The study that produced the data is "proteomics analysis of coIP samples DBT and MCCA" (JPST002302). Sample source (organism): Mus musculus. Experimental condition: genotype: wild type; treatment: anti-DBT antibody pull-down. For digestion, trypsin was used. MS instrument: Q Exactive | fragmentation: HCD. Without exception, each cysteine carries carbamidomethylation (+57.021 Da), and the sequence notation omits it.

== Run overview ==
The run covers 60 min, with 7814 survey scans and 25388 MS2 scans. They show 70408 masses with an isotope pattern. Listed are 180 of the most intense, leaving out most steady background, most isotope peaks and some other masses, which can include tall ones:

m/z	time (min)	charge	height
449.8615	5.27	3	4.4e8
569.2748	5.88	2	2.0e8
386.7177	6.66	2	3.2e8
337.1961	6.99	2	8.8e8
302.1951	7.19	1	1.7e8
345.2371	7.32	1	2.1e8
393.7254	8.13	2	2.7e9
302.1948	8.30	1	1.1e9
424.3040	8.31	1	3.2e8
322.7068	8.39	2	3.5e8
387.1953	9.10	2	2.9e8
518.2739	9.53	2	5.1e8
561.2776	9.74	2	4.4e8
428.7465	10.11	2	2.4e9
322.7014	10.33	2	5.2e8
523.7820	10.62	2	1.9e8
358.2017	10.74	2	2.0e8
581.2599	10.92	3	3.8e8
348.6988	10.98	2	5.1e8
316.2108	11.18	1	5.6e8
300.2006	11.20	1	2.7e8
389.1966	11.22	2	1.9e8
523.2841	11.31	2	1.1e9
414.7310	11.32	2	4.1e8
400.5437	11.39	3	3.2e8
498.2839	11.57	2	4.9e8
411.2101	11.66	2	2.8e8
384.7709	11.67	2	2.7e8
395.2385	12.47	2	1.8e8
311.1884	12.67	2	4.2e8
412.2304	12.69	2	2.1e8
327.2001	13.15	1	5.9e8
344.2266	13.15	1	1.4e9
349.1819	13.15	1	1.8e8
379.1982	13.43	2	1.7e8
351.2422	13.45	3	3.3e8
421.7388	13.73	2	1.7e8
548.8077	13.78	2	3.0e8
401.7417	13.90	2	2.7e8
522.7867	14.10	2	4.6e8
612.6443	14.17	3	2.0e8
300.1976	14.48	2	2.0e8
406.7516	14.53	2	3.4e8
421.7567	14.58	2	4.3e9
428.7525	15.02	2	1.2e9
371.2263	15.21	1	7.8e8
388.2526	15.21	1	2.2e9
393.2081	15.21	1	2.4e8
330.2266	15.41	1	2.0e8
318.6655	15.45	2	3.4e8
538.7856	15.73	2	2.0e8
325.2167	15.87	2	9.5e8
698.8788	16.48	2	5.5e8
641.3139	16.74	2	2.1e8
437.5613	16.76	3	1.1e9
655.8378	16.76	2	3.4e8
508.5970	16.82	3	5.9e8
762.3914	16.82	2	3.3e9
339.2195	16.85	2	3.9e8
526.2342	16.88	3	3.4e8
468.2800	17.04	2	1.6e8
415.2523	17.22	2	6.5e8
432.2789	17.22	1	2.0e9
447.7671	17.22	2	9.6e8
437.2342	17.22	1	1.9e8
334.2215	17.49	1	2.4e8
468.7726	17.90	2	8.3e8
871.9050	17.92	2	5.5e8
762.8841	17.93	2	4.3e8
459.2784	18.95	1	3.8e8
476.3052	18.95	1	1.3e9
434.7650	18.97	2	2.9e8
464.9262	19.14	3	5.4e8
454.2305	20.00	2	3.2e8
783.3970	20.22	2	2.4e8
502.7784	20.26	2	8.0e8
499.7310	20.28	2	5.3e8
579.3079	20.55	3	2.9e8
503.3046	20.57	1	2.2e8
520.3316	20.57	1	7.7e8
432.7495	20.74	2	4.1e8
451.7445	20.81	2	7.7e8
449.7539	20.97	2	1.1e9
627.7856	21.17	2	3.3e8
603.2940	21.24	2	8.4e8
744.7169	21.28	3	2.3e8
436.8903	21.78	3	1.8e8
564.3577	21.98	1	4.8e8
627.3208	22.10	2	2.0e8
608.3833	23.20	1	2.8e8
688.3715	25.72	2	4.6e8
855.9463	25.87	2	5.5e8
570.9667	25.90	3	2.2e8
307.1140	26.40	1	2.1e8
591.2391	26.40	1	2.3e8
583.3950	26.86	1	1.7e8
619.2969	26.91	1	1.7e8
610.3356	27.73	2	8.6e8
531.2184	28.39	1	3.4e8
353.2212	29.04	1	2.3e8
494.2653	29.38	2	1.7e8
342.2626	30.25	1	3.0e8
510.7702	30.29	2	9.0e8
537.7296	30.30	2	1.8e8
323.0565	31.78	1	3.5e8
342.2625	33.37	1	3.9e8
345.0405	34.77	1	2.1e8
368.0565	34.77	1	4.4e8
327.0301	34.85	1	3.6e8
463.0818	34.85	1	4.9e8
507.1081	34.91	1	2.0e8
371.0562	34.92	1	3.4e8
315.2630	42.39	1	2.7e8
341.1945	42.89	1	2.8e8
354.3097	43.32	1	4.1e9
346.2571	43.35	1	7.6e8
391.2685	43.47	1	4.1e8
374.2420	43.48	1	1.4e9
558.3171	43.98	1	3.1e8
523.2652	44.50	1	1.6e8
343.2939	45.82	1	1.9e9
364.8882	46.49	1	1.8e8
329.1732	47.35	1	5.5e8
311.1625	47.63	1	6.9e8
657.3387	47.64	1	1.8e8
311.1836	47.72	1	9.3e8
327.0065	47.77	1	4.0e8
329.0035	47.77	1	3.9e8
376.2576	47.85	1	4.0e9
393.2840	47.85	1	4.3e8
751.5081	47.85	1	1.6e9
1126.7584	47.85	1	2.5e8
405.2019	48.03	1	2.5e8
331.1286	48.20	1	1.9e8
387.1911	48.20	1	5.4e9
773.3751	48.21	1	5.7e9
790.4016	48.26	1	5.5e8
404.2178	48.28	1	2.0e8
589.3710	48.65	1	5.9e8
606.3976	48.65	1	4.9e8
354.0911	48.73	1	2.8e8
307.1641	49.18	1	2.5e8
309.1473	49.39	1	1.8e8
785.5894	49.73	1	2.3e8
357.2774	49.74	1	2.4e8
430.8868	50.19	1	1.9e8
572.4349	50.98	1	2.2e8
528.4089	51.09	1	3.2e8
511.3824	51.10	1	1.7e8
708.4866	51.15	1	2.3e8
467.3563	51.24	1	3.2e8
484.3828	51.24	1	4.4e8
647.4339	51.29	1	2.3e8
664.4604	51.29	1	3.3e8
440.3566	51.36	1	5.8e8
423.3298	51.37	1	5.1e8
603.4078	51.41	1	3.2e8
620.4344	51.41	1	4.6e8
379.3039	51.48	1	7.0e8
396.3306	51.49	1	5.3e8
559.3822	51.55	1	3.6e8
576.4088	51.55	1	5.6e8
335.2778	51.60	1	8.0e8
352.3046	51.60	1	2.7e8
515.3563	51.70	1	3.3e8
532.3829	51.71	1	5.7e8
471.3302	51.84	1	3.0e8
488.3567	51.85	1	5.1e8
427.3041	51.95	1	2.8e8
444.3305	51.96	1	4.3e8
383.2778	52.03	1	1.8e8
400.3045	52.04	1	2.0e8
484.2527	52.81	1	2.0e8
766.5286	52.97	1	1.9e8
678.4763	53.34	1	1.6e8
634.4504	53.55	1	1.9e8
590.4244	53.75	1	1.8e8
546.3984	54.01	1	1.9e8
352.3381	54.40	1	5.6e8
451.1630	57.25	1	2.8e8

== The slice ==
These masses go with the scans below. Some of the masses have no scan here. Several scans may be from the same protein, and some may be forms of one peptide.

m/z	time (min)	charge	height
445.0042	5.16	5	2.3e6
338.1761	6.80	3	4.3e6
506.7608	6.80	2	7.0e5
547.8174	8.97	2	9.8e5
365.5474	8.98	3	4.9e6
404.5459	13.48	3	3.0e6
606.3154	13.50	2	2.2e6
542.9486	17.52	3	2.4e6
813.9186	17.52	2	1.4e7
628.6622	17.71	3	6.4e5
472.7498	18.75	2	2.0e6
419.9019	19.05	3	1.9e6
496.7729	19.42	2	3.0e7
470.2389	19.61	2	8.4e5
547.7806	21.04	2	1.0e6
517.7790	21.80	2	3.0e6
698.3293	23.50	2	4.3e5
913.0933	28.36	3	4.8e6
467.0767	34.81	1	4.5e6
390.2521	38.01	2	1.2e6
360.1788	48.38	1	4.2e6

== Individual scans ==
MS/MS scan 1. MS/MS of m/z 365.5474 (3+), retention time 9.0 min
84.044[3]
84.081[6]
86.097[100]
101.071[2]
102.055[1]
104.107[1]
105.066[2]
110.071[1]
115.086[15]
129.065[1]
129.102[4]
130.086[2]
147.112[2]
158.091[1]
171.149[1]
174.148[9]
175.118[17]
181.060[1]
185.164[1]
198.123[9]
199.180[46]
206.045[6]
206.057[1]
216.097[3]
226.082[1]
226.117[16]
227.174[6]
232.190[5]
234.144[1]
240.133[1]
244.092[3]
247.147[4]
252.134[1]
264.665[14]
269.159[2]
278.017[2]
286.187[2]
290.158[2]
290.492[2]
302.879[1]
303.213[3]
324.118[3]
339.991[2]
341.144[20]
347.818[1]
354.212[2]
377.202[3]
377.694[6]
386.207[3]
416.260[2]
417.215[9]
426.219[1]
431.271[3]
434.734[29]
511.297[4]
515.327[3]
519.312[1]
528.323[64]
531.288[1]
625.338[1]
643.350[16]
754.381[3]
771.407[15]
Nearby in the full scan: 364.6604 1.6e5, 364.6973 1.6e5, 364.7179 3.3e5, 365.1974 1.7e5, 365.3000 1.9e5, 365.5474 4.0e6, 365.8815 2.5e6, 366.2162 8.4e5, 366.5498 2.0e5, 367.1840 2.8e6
Marked peaks: 175.118 [y1], 303.213 [y2], 431.271 [y3], 528.323 [y4], 264.665 [y4++], 643.350 [y5], 771.407 [y6], 386.207 [y6++], 434.734 [y7++], 290.158 [y7+++], 227.174 [b2], 158.091 [y1-NH3], 286.187 [y2-NH3], 511.297 [y4-NH3], 625.338 [y5-H2O], 754.381 [y6-NH3], 377.202 [y6-H2O++], 377.694 [y6-NH3++], 426.219 [y7-NH3++], 199.180 [a2], 198.123 [PQ-CO internal], 216.097 [QD-CO internal], 226.117 [PQ internal], 244.092 [QD internal], 341.144 [PQD internal], 354.212 [PQK internal], 84.044 [immonium Q-NH3], 84.081 [immonium K-NH3], 86.097 [immonium L/I], 101.071 [immonium Q], 290.492 [y7+++ iso1]
Best hit: LLPQDPQKR
Conf.: confident

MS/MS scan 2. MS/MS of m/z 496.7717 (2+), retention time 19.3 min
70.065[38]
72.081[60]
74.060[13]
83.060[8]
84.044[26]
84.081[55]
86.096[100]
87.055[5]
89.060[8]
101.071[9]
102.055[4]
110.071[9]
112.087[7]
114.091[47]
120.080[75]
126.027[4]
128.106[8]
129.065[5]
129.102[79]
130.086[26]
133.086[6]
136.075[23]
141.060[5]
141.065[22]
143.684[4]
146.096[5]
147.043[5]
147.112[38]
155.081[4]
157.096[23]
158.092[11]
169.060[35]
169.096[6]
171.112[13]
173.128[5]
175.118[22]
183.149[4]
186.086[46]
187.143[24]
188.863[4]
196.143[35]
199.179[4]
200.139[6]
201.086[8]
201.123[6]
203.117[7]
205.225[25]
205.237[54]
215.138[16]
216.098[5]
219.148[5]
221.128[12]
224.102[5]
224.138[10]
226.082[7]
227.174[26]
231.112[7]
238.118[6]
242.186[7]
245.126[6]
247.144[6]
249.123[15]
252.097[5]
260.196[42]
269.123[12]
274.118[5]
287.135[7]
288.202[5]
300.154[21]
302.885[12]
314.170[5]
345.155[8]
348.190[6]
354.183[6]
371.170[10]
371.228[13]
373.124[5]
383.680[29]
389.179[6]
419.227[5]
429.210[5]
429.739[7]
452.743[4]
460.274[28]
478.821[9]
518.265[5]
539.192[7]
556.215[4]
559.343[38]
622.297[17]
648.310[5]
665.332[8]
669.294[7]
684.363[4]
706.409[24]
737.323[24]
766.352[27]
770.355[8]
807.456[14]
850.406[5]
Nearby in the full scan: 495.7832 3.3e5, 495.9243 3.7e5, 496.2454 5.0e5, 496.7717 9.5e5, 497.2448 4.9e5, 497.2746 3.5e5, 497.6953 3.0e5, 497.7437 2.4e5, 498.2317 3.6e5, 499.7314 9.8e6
Marked peaks: 147.112 [y1], 260.196 [y2], 460.274 [y4], 559.343 [y5], 706.409 [y6], 807.456 [y7], 186.086 [b2], 287.135 [b3], 129.102 [y1-H2O], 130.086 [y1-NH3], 242.186 [y2-H2O], 371.228 [y3-H2O], 452.743 [y8-NH3++], 169.060 [b2-NH3], 269.123 [b3-H2O], 158.092 [a2], 300.154 [VAE internal], 314.170 [AEL internal], 348.190 [TFV internal], 419.227 [TFVA internal], 72.081 [immonium V], 74.060 [immonium T], 84.044 [immonium E-H2O], 84.081 [immonium K-NH3], 86.096 [immonium L/I], 87.055 [immonium N], 102.055 [immonium E], 120.080 [immonium F]
Best hit: ANTFVAELK
Conf.: confident

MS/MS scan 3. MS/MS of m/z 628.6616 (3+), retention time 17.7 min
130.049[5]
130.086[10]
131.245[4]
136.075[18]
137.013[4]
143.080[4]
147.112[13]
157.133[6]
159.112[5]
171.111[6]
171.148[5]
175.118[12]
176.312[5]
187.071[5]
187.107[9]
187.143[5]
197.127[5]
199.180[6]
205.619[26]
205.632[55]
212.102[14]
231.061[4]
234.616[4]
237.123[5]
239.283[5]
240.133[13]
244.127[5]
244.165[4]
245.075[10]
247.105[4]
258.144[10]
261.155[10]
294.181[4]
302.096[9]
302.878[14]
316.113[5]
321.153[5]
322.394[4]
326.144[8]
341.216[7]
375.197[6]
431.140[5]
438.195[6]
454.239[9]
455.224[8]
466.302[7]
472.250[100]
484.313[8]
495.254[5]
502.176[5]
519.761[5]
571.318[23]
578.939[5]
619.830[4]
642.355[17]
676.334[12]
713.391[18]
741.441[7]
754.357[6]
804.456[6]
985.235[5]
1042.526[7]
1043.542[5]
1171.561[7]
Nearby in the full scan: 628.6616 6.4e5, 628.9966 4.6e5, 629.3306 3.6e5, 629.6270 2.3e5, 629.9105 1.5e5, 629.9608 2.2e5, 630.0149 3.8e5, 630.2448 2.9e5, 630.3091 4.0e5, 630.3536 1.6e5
Marked peaks: 147.112 [y1], 261.155 [y2], 375.197 [y3], 472.250 [y4], 571.318 [y5], 642.355 [y6], 713.391 [y7], 258.144 [b2], 484.313 [b4], 741.441 [b7], 130.086 [y1-NH3], 244.127 [y2-NH3], 454.239 [y4-H2O], 455.224 [y4-NH3], 240.133 [b2-H2O], 466.302 [b4-H2O], 143.080 [AA internal], 159.112 [SV-CO internal], 171.111 [VA internal], 187.071 [AD internal], 187.107 [SV internal], 197.127 [VP internal], 212.102 [PN internal], 231.061 [DD internal], 245.075 [DE internal], 302.096 [ADD internal], 316.113 [DEA internal], 326.144 [PNN internal], 431.140 [ADDE internal]
Best hit: EKLIASVADDEAAVPNNK
Conf.: confident

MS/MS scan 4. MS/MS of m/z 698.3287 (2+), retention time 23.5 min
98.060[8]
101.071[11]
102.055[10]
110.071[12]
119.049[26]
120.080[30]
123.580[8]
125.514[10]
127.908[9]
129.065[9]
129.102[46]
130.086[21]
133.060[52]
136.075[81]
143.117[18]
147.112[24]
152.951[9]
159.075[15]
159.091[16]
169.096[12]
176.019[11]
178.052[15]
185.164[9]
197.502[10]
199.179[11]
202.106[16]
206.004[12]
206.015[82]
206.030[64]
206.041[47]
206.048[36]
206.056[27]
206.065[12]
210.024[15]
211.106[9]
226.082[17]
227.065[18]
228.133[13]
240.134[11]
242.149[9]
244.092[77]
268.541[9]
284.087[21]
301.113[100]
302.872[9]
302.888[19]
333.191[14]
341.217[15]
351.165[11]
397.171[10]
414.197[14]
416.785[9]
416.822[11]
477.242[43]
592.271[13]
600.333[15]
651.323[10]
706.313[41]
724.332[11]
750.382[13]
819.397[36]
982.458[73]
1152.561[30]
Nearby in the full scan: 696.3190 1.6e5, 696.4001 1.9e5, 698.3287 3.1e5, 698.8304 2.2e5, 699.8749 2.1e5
Marked peaks: 147.112 [y1], 333.191 [y2], 477.242 [y4], 592.271 [y5], 706.313 [y6], 819.397 [y7], 982.458 [y8], 1152.561 [y10], 244.092 [b2], 301.113 [b3], 414.197 [b4], 129.102 [y1-H2O], 130.086 [y1-NH3], 226.082 [b2-H2O], 227.065 [b2-NH3], 284.087 [b3-NH3], 397.171 [b4-NH3], 228.133 [IN internal], 101.071 [immonium Q], 136.075 [immonium Y], 159.091 [immonium W]
Best hit: DQGLYINDGSWK
Conf.: confident

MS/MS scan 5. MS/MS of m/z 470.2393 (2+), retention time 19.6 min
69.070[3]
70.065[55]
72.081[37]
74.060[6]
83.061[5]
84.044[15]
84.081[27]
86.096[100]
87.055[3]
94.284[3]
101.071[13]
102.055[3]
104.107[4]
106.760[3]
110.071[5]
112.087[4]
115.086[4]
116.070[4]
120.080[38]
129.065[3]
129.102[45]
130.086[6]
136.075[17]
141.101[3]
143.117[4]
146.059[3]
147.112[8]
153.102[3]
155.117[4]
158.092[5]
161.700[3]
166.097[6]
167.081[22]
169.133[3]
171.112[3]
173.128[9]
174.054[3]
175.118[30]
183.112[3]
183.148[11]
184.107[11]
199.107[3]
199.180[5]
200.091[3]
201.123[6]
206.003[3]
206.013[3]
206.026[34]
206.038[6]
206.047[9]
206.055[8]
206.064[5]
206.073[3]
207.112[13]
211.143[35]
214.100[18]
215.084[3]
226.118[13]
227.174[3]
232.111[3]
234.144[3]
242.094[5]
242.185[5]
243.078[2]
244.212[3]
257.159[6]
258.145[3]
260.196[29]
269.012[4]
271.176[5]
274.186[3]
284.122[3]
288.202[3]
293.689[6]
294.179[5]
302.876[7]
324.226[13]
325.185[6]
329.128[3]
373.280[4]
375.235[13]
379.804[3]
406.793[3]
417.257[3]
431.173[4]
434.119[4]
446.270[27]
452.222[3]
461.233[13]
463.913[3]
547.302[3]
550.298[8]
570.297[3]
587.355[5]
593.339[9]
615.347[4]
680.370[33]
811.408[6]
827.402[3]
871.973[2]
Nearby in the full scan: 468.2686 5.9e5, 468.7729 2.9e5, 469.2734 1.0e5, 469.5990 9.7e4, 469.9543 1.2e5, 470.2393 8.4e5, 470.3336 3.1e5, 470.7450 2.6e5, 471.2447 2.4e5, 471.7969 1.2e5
Marked peaks: 175.118 [y1], 288.202 [y2], 375.235 [y3], 446.270 [y4], 593.339 [y5], 680.370 [y6], 811.408 [y7], 158.092 [y1-NH3], 271.176 [y2-NH3], 242.094 [b2-H2O], 243.078 [b2-NH3], 329.128 [b3-H2O], 101.071 [a1], 232.111 [a2], 461.233 [prec-H2O++], 84.044 [immonium Q-NH3], 86.096 [immonium L/I], 112.087 [immonium R-NH3], 120.080 [immonium F]
Best hit: QMSFASIR
Conf.: confident

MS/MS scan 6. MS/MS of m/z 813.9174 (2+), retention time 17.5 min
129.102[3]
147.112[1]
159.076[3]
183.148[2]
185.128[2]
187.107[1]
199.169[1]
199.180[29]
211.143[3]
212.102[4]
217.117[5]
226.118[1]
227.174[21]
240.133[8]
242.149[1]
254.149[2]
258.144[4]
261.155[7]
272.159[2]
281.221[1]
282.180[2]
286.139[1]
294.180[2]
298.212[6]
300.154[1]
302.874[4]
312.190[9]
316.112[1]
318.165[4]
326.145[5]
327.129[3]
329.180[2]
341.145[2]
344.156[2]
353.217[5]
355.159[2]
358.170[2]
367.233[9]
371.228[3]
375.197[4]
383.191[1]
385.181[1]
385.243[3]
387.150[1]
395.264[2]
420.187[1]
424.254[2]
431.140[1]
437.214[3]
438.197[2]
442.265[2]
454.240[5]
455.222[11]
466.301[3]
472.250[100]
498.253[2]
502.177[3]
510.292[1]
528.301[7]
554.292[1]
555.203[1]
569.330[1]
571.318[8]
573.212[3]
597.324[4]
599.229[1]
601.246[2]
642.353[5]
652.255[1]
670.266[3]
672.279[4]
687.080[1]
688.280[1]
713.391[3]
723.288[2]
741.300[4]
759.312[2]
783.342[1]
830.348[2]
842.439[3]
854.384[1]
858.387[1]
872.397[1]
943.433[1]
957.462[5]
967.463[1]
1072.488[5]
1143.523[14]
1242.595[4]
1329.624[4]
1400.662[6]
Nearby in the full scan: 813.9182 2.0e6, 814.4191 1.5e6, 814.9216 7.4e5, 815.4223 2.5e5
Relative to scan 3, the neutral mass is about 257.14 Da lighter. The peaks in common include that scan's y1, y2, y3, y4, y5, y6 and y7. Moved by the same mass: that scan's b4 to 227.174 (b2 here).
Marked peaks: 147.112 [y1], 261.155 [y2], 375.197 [y3], 472.250 [y4], 571.318 [y5], 642.353 [y6], 713.391 [y7], 842.439 [y8], 957.462 [y9], 1072.488 [y10], 1143.523 [y11], 1242.595 [y12], 1329.624 [y13], 1400.662 [y14], 227.174 [b2], 298.212 [b3], 385.243 [b4], 129.102 [y1-H2O], 358.170 [y3-NH3], 454.240 [y4-H2O], 455.222 [y4-NH3], 554.292 [y5-NH3], 367.233 [b4-H2O], 466.301 [b5-H2O], 967.463 [b10-H2O], 199.180 [a2], 159.076 [AS internal], 185.128 [IA internal], 187.107 [SV internal], 212.102 [PN internal], 240.133 [ASV-H2O internal], 242.149 [AAV internal], 254.149 [IAS-H2O internal], 258.144 [ASV internal], 272.159 [IAS internal], 286.139 [VAD internal], 316.112 [DEA internal], 326.145 [PNN internal], 329.180 [ASVA internal], 371.228 [IASV internal], 387.150 [DEAA internal], 431.140 [ADDE internal]
Best hit: LIASVADDEAAVPNNK
Conf.: confident

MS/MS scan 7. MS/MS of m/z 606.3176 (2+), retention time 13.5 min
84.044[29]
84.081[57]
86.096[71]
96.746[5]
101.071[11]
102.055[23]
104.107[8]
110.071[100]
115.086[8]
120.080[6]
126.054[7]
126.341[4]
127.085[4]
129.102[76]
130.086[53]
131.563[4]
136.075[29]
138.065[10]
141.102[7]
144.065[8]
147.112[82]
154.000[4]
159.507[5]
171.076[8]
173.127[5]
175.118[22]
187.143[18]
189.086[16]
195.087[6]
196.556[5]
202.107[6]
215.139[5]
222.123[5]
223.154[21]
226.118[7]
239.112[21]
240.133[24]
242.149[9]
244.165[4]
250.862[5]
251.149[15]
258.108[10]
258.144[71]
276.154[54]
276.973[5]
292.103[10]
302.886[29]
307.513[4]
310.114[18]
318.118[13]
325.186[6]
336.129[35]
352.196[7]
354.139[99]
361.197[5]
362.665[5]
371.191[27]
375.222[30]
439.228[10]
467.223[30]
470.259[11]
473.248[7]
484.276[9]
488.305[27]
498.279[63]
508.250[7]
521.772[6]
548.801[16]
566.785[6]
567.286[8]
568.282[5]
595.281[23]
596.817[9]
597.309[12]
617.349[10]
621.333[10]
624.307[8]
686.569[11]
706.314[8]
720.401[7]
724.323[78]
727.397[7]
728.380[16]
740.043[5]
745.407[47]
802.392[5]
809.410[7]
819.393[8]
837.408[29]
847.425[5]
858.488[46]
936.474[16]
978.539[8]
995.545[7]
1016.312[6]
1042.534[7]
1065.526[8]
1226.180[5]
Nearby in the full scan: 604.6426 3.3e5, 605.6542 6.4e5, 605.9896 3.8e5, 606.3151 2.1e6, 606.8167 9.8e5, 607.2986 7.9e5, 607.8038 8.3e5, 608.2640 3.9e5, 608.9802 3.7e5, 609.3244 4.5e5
Marked peaks: 147.112 [y1], 276.154 [y2], 375.222 [y3], 488.305 [y4], 617.349 [y5], 745.407 [y6], 858.488 [y7], 995.545 [y8], 498.279 [y8++], 548.801 [y9++], 354.139 [b3], 467.223 [b4], 595.281 [b5], 724.323 [b6], 362.665 [b6++], 837.408 [b7], 936.474 [b8], 1065.526 [b9], 129.102 [y1-H2O], 130.086 [y1-NH3], 258.144 [y2-H2O], 727.397 [y6-H2O], 728.380 [y6-NH3], 336.129 [b3-H2O], 706.314 [b6-H2O], 819.393 [b7-H2O], 189.086 [a2], 439.228 [a4], 567.286 [a5], 809.410 [a7], 597.309 [prec-H2O++], 223.154 [HI-CO internal], 239.112 [TH internal], 242.149 [IQ internal], 251.149 [HI internal], 258.108 [QE internal], 352.196 [THI internal], 371.191 [IQE internal], 470.259 [QEIV internal], 484.276 [IQEI internal], 508.250 [HIQE internal], 84.044 [immonium E-H2O], 84.081 [immonium K-NH3], 86.096 [immonium L/I], 101.071 [immonium Q], 102.055 [immonium E], 110.071 [immonium H]
Best hit: DTHIQEIVEK
Conf.: confident

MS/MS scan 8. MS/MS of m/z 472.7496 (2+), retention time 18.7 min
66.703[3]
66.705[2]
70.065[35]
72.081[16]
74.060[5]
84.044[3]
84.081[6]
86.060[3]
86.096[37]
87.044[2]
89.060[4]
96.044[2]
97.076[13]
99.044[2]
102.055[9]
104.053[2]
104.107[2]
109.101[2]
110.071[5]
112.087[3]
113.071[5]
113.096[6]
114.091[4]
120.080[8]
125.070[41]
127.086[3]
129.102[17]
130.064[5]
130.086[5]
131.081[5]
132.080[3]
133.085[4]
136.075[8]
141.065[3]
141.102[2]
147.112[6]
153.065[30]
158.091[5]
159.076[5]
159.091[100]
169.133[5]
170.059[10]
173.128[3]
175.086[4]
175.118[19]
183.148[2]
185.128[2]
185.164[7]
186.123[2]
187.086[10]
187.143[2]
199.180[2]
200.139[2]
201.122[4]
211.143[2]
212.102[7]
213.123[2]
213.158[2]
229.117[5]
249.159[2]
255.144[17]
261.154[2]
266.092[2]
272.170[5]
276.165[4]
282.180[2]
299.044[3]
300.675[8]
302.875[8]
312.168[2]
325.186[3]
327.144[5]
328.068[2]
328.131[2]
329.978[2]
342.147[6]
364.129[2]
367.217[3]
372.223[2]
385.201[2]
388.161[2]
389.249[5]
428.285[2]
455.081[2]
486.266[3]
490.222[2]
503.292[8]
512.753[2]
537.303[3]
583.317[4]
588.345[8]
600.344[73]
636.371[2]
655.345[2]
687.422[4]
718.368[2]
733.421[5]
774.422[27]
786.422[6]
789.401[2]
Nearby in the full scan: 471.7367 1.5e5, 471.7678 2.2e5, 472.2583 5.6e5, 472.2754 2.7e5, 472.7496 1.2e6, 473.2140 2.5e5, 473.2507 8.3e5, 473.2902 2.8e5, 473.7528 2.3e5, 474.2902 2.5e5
Marked peaks: 175.118 [y1], 276.165 [y2], 389.249 [y3], 503.292 [y4], 600.344 [y5], 300.675 [y5++], 786.422 [y6], 159.076 [b2], 158.091 [y1-NH3], 372.223 [y3-NH3], 486.266 [y4-NH3], 583.317 [y5-NH3], 385.201 [y6-NH3++], 141.065 [b2-H2O], 327.144 [b3-H2O], 131.081 [a2], 212.102 [PN internal], 325.186 [PNI internal], 70.065 [immonium P], 74.060 [immonium T], 86.096 [immonium L/I], 112.087 [immonium R-NH3], 159.091 [immonium W]
Best hit: GTWPNITR
Conf.: confident

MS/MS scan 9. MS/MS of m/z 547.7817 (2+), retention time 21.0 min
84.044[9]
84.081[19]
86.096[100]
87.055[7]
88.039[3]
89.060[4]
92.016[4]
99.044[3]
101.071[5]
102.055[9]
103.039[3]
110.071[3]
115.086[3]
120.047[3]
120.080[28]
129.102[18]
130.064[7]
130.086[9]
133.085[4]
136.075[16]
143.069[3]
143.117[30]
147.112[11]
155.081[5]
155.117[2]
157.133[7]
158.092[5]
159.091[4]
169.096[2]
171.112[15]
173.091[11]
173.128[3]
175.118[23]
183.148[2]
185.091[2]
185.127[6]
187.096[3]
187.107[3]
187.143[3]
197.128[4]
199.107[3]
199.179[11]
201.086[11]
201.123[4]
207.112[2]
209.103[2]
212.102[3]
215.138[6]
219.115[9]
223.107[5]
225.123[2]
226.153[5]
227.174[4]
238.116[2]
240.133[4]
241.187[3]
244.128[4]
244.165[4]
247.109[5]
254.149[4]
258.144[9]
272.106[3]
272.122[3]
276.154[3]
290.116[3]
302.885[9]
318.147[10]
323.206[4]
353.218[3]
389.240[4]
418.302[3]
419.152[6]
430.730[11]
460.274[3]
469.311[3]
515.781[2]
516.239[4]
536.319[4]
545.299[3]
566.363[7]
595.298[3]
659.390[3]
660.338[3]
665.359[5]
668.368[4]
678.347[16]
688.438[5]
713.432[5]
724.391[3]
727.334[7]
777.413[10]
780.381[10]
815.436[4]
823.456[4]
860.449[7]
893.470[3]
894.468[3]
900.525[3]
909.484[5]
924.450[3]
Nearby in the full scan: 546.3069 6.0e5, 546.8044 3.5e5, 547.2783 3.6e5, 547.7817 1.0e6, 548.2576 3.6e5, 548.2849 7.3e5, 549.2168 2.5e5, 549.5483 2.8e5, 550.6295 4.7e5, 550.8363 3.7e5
Marked peaks: 147.112 [y1], 276.154 [y2], 389.240 [y3], 460.274 [y4], 678.347 [y6], 777.413 [y7], 924.450 [y8], 171.112 [b2], 318.147 [b3], 129.102 [y1-H2O], 130.086 [y1-NH3], 258.144 [y2-H2O], 660.338 [y6-H2O], 860.449 [y8-CH4SO], 254.149 [b3-CH4SO], 353.218 [b4-CH4SO], 143.117 [a2], 515.781 [prec-CH4SO++], 272.106 [MSA-H2O internal], 290.116 [MSA internal], 84.044 [immonium E-H2O], 84.081 [immonium K-NH3], 86.096 [immonium L/I], 102.055 [immonium E]
Best hit: GLM[+15.9949]VMSAIEK
Conf.: confident

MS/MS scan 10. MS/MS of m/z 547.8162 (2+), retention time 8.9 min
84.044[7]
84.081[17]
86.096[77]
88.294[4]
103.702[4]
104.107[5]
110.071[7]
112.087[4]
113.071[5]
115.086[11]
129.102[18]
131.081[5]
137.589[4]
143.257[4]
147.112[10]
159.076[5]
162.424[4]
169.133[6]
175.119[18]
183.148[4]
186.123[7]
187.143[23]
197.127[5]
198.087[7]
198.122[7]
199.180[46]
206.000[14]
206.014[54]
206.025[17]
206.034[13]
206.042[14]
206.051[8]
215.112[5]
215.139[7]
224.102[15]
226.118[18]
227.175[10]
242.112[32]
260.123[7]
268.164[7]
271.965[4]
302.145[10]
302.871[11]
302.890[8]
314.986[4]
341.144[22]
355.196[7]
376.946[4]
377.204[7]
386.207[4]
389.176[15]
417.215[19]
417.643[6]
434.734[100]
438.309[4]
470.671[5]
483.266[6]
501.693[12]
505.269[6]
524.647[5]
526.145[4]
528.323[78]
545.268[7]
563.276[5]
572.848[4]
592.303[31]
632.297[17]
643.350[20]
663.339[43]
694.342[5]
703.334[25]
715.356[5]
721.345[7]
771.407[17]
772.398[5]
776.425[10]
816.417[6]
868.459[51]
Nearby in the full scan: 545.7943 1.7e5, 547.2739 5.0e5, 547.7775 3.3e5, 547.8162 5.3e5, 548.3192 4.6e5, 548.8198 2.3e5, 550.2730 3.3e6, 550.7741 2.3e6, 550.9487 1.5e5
The same neutral mass as scan 1, in a different charge state and at about the same time. The peaks in common include that scan's b2, y1, y4, y5, y6, y6++ and y7++.
Marked peaks: 175.119 [y1], 528.323 [y4], 643.350 [y5], 771.407 [y6], 386.207 [y6++], 868.459 [y7], 434.734 [y7++], 227.175 [b2], 377.204 [y6-H2O++], 199.180 [a2], 341.144 [PQD internal], 84.044 [immonium Q-NH3], 84.081 [immonium K-NH3], 86.096 [immonium L/I], 112.087 [immonium R-NH3]
Best hit: LLPQDPQKR
Conf.: probable

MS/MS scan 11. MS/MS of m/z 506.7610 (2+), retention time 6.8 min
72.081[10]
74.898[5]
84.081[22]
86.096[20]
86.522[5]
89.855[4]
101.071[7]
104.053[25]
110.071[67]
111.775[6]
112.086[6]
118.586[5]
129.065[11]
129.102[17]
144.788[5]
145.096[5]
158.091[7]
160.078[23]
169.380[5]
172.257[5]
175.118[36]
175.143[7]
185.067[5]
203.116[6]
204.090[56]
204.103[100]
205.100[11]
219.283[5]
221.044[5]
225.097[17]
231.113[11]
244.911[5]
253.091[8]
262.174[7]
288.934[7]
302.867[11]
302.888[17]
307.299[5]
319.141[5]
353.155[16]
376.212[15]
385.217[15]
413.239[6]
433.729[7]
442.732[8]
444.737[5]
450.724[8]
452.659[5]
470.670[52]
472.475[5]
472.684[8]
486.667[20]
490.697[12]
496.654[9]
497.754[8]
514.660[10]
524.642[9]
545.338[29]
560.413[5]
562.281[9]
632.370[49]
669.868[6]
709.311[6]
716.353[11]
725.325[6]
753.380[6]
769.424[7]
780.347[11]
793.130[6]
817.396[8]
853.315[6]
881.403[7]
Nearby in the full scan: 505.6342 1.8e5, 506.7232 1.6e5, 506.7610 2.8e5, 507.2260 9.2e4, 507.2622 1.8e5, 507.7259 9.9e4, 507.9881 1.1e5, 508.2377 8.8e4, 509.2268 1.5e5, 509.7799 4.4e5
Marked peaks: 175.118 [y1], 545.338 [y5], 632.370 [y6], 769.424 [y7], 385.217 [y7++], 442.732 [y8++], 129.065 [b2], 725.325 [b8], 158.091 [y1-NH3], 376.212 [y7-H2O++], 433.729 [y8-H2O++], 101.071 [a2], 497.754 [prec-H2O++], 72.081 [immonium V], 86.096 [immonium L/I], 110.071 [immonium H], 112.086 [immonium R-NH3]
Best hit: GADHSSVAIR
Conf.: confident

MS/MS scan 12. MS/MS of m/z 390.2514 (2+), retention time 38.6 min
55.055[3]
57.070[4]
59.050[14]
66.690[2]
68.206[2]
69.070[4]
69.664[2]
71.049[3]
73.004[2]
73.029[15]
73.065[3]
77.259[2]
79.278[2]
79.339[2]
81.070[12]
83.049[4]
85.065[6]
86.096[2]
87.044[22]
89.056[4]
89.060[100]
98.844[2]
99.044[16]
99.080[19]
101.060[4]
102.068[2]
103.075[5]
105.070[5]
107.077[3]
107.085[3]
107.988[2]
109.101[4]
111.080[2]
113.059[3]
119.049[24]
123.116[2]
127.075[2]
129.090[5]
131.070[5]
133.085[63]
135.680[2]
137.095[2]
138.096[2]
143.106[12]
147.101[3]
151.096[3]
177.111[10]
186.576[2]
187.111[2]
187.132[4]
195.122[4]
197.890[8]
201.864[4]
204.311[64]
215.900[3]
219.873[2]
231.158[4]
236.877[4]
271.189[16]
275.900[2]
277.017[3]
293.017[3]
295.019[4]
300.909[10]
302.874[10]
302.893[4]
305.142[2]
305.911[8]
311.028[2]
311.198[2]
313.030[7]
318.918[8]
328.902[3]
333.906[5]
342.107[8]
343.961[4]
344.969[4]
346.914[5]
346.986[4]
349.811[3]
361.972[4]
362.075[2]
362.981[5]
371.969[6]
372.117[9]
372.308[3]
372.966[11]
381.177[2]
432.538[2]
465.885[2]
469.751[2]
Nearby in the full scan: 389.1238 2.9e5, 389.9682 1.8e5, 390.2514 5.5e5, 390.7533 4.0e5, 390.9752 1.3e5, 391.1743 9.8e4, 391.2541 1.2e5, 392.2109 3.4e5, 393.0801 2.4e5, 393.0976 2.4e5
Marked peaks: none
Best hit: unassigned

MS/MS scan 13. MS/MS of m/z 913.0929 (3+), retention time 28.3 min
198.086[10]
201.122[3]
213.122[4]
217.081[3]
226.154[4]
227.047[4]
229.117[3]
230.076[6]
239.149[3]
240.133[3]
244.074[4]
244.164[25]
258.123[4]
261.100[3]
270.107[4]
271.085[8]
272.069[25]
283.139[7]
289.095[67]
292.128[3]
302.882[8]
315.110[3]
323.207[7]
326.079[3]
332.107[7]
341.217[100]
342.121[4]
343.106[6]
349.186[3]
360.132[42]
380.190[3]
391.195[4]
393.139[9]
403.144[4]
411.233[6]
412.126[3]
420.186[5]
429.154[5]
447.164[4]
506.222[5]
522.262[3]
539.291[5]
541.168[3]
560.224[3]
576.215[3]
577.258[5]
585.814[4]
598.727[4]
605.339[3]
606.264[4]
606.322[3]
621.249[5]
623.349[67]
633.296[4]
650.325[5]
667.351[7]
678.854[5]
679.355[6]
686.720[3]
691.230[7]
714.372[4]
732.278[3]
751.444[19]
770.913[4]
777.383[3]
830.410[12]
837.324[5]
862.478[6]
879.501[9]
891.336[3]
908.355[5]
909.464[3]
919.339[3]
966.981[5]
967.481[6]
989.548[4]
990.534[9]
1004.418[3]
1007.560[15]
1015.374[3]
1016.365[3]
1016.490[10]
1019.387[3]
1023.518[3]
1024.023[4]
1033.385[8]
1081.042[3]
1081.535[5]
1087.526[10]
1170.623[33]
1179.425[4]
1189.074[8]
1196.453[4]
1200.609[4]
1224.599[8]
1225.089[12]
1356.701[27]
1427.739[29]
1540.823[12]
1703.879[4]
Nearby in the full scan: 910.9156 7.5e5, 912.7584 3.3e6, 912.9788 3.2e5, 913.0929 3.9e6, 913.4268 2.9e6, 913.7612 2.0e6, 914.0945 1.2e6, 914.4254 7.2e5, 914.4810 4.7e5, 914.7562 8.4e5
Marked peaks: none
Best hit: no peptide assigned

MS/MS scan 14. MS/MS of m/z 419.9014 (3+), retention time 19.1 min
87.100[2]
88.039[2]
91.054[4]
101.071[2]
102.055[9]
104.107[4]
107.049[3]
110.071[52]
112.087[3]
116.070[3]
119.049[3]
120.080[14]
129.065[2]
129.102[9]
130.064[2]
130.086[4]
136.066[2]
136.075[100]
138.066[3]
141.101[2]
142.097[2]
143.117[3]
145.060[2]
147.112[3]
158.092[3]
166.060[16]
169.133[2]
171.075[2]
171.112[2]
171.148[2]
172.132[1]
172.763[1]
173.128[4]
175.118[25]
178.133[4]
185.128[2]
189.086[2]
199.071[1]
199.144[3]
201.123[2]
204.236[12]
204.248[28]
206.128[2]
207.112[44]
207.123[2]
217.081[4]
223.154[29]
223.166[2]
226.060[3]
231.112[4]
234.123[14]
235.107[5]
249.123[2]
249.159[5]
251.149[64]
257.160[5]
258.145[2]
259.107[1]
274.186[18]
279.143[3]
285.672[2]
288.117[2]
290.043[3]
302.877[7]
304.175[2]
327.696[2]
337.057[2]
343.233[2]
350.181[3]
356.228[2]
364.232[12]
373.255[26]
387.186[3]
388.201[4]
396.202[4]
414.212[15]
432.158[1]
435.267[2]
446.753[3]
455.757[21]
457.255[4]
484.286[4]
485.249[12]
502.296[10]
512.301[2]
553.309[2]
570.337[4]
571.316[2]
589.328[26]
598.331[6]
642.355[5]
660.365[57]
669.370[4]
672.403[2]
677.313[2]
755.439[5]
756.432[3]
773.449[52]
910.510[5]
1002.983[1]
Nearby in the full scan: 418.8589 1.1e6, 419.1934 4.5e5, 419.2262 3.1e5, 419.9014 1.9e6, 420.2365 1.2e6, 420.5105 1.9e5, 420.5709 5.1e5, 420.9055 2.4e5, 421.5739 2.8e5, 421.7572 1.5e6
Marked peaks: 175.118 [y1], 274.186 [y2], 373.255 [y3], 502.296 [y4], 589.328 [y5], 660.365 [y6], 773.449 [y7], 910.510 [y8], 455.757 [y8++], 304.175 [y8+++], 512.301 [y9++], 235.107 [b2], 485.249 [b4], 598.331 [b5], 669.370 [b6], 158.092 [y1-NH3], 257.160 [y2-NH3], 356.228 [y3-NH3], 484.286 [y4-H2O], 571.316 [y5-H2O], 642.355 [y6-H2O], 755.439 [y7-H2O], 446.753 [y8-H2O++], 234.123 [b4-H2O++], 207.112 [a2], 457.255 [a4], 570.337 [a5], 171.148 [VV-CO internal], 185.128 [IA internal], 189.086 [SE-CO internal], 199.071 [SE-H2O internal], 199.144 [VV internal], 217.081 [SE internal], 223.154 [LH-CO internal], 251.149 [LH internal], 288.117 [ASE internal], 364.232 [LHI internal], 387.186 [ASEV internal], 414.212 [YLH internal], 435.267 [LHIA internal], 102.055 [immonium E], 110.071 [immonium H], 112.087 [immonium R-NH3], 136.075 [immonium Y]
Best hit: AYLHIASEVVR
Conf.: confident

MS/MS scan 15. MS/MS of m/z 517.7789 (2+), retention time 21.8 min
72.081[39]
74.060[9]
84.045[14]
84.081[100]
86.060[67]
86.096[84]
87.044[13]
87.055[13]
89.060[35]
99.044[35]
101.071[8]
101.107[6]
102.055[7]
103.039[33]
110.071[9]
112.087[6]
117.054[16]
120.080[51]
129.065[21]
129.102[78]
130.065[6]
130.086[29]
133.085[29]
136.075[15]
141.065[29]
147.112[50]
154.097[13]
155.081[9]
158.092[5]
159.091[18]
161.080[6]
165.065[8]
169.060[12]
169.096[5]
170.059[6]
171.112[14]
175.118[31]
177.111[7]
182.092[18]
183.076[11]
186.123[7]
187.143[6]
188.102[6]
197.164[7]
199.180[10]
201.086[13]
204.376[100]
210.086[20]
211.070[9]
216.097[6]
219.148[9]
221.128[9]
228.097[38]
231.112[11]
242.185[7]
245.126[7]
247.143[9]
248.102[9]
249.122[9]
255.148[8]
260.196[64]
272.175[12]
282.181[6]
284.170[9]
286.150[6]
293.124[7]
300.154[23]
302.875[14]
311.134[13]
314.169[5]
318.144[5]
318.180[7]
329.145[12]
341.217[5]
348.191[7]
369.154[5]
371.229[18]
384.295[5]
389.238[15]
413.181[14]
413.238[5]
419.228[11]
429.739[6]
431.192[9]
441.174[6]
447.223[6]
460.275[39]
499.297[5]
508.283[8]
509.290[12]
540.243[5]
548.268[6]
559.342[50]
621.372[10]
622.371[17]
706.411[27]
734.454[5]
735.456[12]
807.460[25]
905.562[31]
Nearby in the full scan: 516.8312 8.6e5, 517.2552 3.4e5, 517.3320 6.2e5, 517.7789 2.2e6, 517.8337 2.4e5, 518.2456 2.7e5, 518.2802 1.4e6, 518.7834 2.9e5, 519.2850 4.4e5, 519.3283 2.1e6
Relative to scan 2, the neutral mass is about 42.01 Da heavier. Shared peaks include scan 2's y1, y2, y4, y5, y6 and y7. Shifted by that mass: that scan's b2 to 228.097, b3 to 329.145.
Marked peaks: 147.112 [y1], 260.196 [y2], 389.238 [y3], 460.275 [y4], 559.342 [y5], 706.411 [y6], 807.460 [y7], 228.097 [b2], 329.145 [b3], 129.102 [y1-H2O], 130.086 [y1-NH3], 242.185 [y2-H2O], 371.229 [y3-H2O], 210.086 [b2-H2O], 211.070 [b2-NH3], 311.134 [b3-H2O], 86.060 [a1], 300.154 [VAE internal], 314.169 [AEL internal], 318.180 [FVA internal], 348.191 [TFV internal], 413.238 [VAEL internal], 419.228 [TFVA internal], 447.223 [FVAE internal], 72.081 [immonium V], 74.060 [immonium T], 84.045 [immonium E-H2O], 84.081 [immonium K-NH3], 86.096 [immonium L/I], 87.055 [immonium N], 101.107 [immonium K], 102.055 [immonium E], 120.080 [immonium F]
Best hit: [+42.0106]-ANTFVAELK
Conf.: likely

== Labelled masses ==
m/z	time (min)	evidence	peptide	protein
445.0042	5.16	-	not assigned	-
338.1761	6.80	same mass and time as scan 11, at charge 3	GADHSSVAIR	Ucp3
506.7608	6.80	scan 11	GADHSSVAIR	Ucp3
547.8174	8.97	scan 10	LLPQDPQKR	Gstz1
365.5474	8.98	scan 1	LLPQDPQKR	Gstz1
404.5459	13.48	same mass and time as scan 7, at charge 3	DTHIQEIVEK	Nmnat3
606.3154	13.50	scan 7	DTHIQEIVEK	Nmnat3
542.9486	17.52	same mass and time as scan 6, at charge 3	LIASVADDEAAVPNNK	Ldhb
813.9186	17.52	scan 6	LIASVADDEAAVPNNK	Ldhb
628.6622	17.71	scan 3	EKLIASVADDEAAVPNNK	Ldhb
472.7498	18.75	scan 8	GTWPNITR	Ucp3
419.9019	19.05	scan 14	AYLHIASEVVR	Nubpl
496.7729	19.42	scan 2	ANTFVAELK	Mdh2
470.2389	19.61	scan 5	QMSFASIR	Ucp3
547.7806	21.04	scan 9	GLM[+15.9949]VMSAIEK	Nubpl
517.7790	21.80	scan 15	[+42.0106]-ANTFVAELK (uncertain)	Mdh2, if the peptide is right
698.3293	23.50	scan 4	DQGLYINDGSWK	Nmnat3
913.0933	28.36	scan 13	not assigned	-
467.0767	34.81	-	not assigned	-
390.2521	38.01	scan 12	not assigned	-
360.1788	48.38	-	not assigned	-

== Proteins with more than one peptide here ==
- Scans 3 and 6: 2 peptides of L-lactate dehydrogenase B chain (Ldhb, P16125). These scans cover residues 6-23 of its 334 residues.
- Scans 4 and 7: 2 peptides of Nicotinamide/nicotinic acid mononucleotide adenylyltransferase 3 (Nmnat3, Q99JR6). These scans cover residues 149-158 and 228-239 of its 245 residues.
- Scans 5, 8 and 11: 3 peptides of Putative mitochondrial transporter UCP3 (Ucp3, P56501). These scans cover residues 85-92, 107-116 and 177-184 of its 308 residues.
- Scans 9 and 14: 2 peptides of Iron-sulfur cluster transfer protein NUBPL (Nubpl, Q9CWD8). These scans cover residues 158-167 and 302-312 of its 319 residues.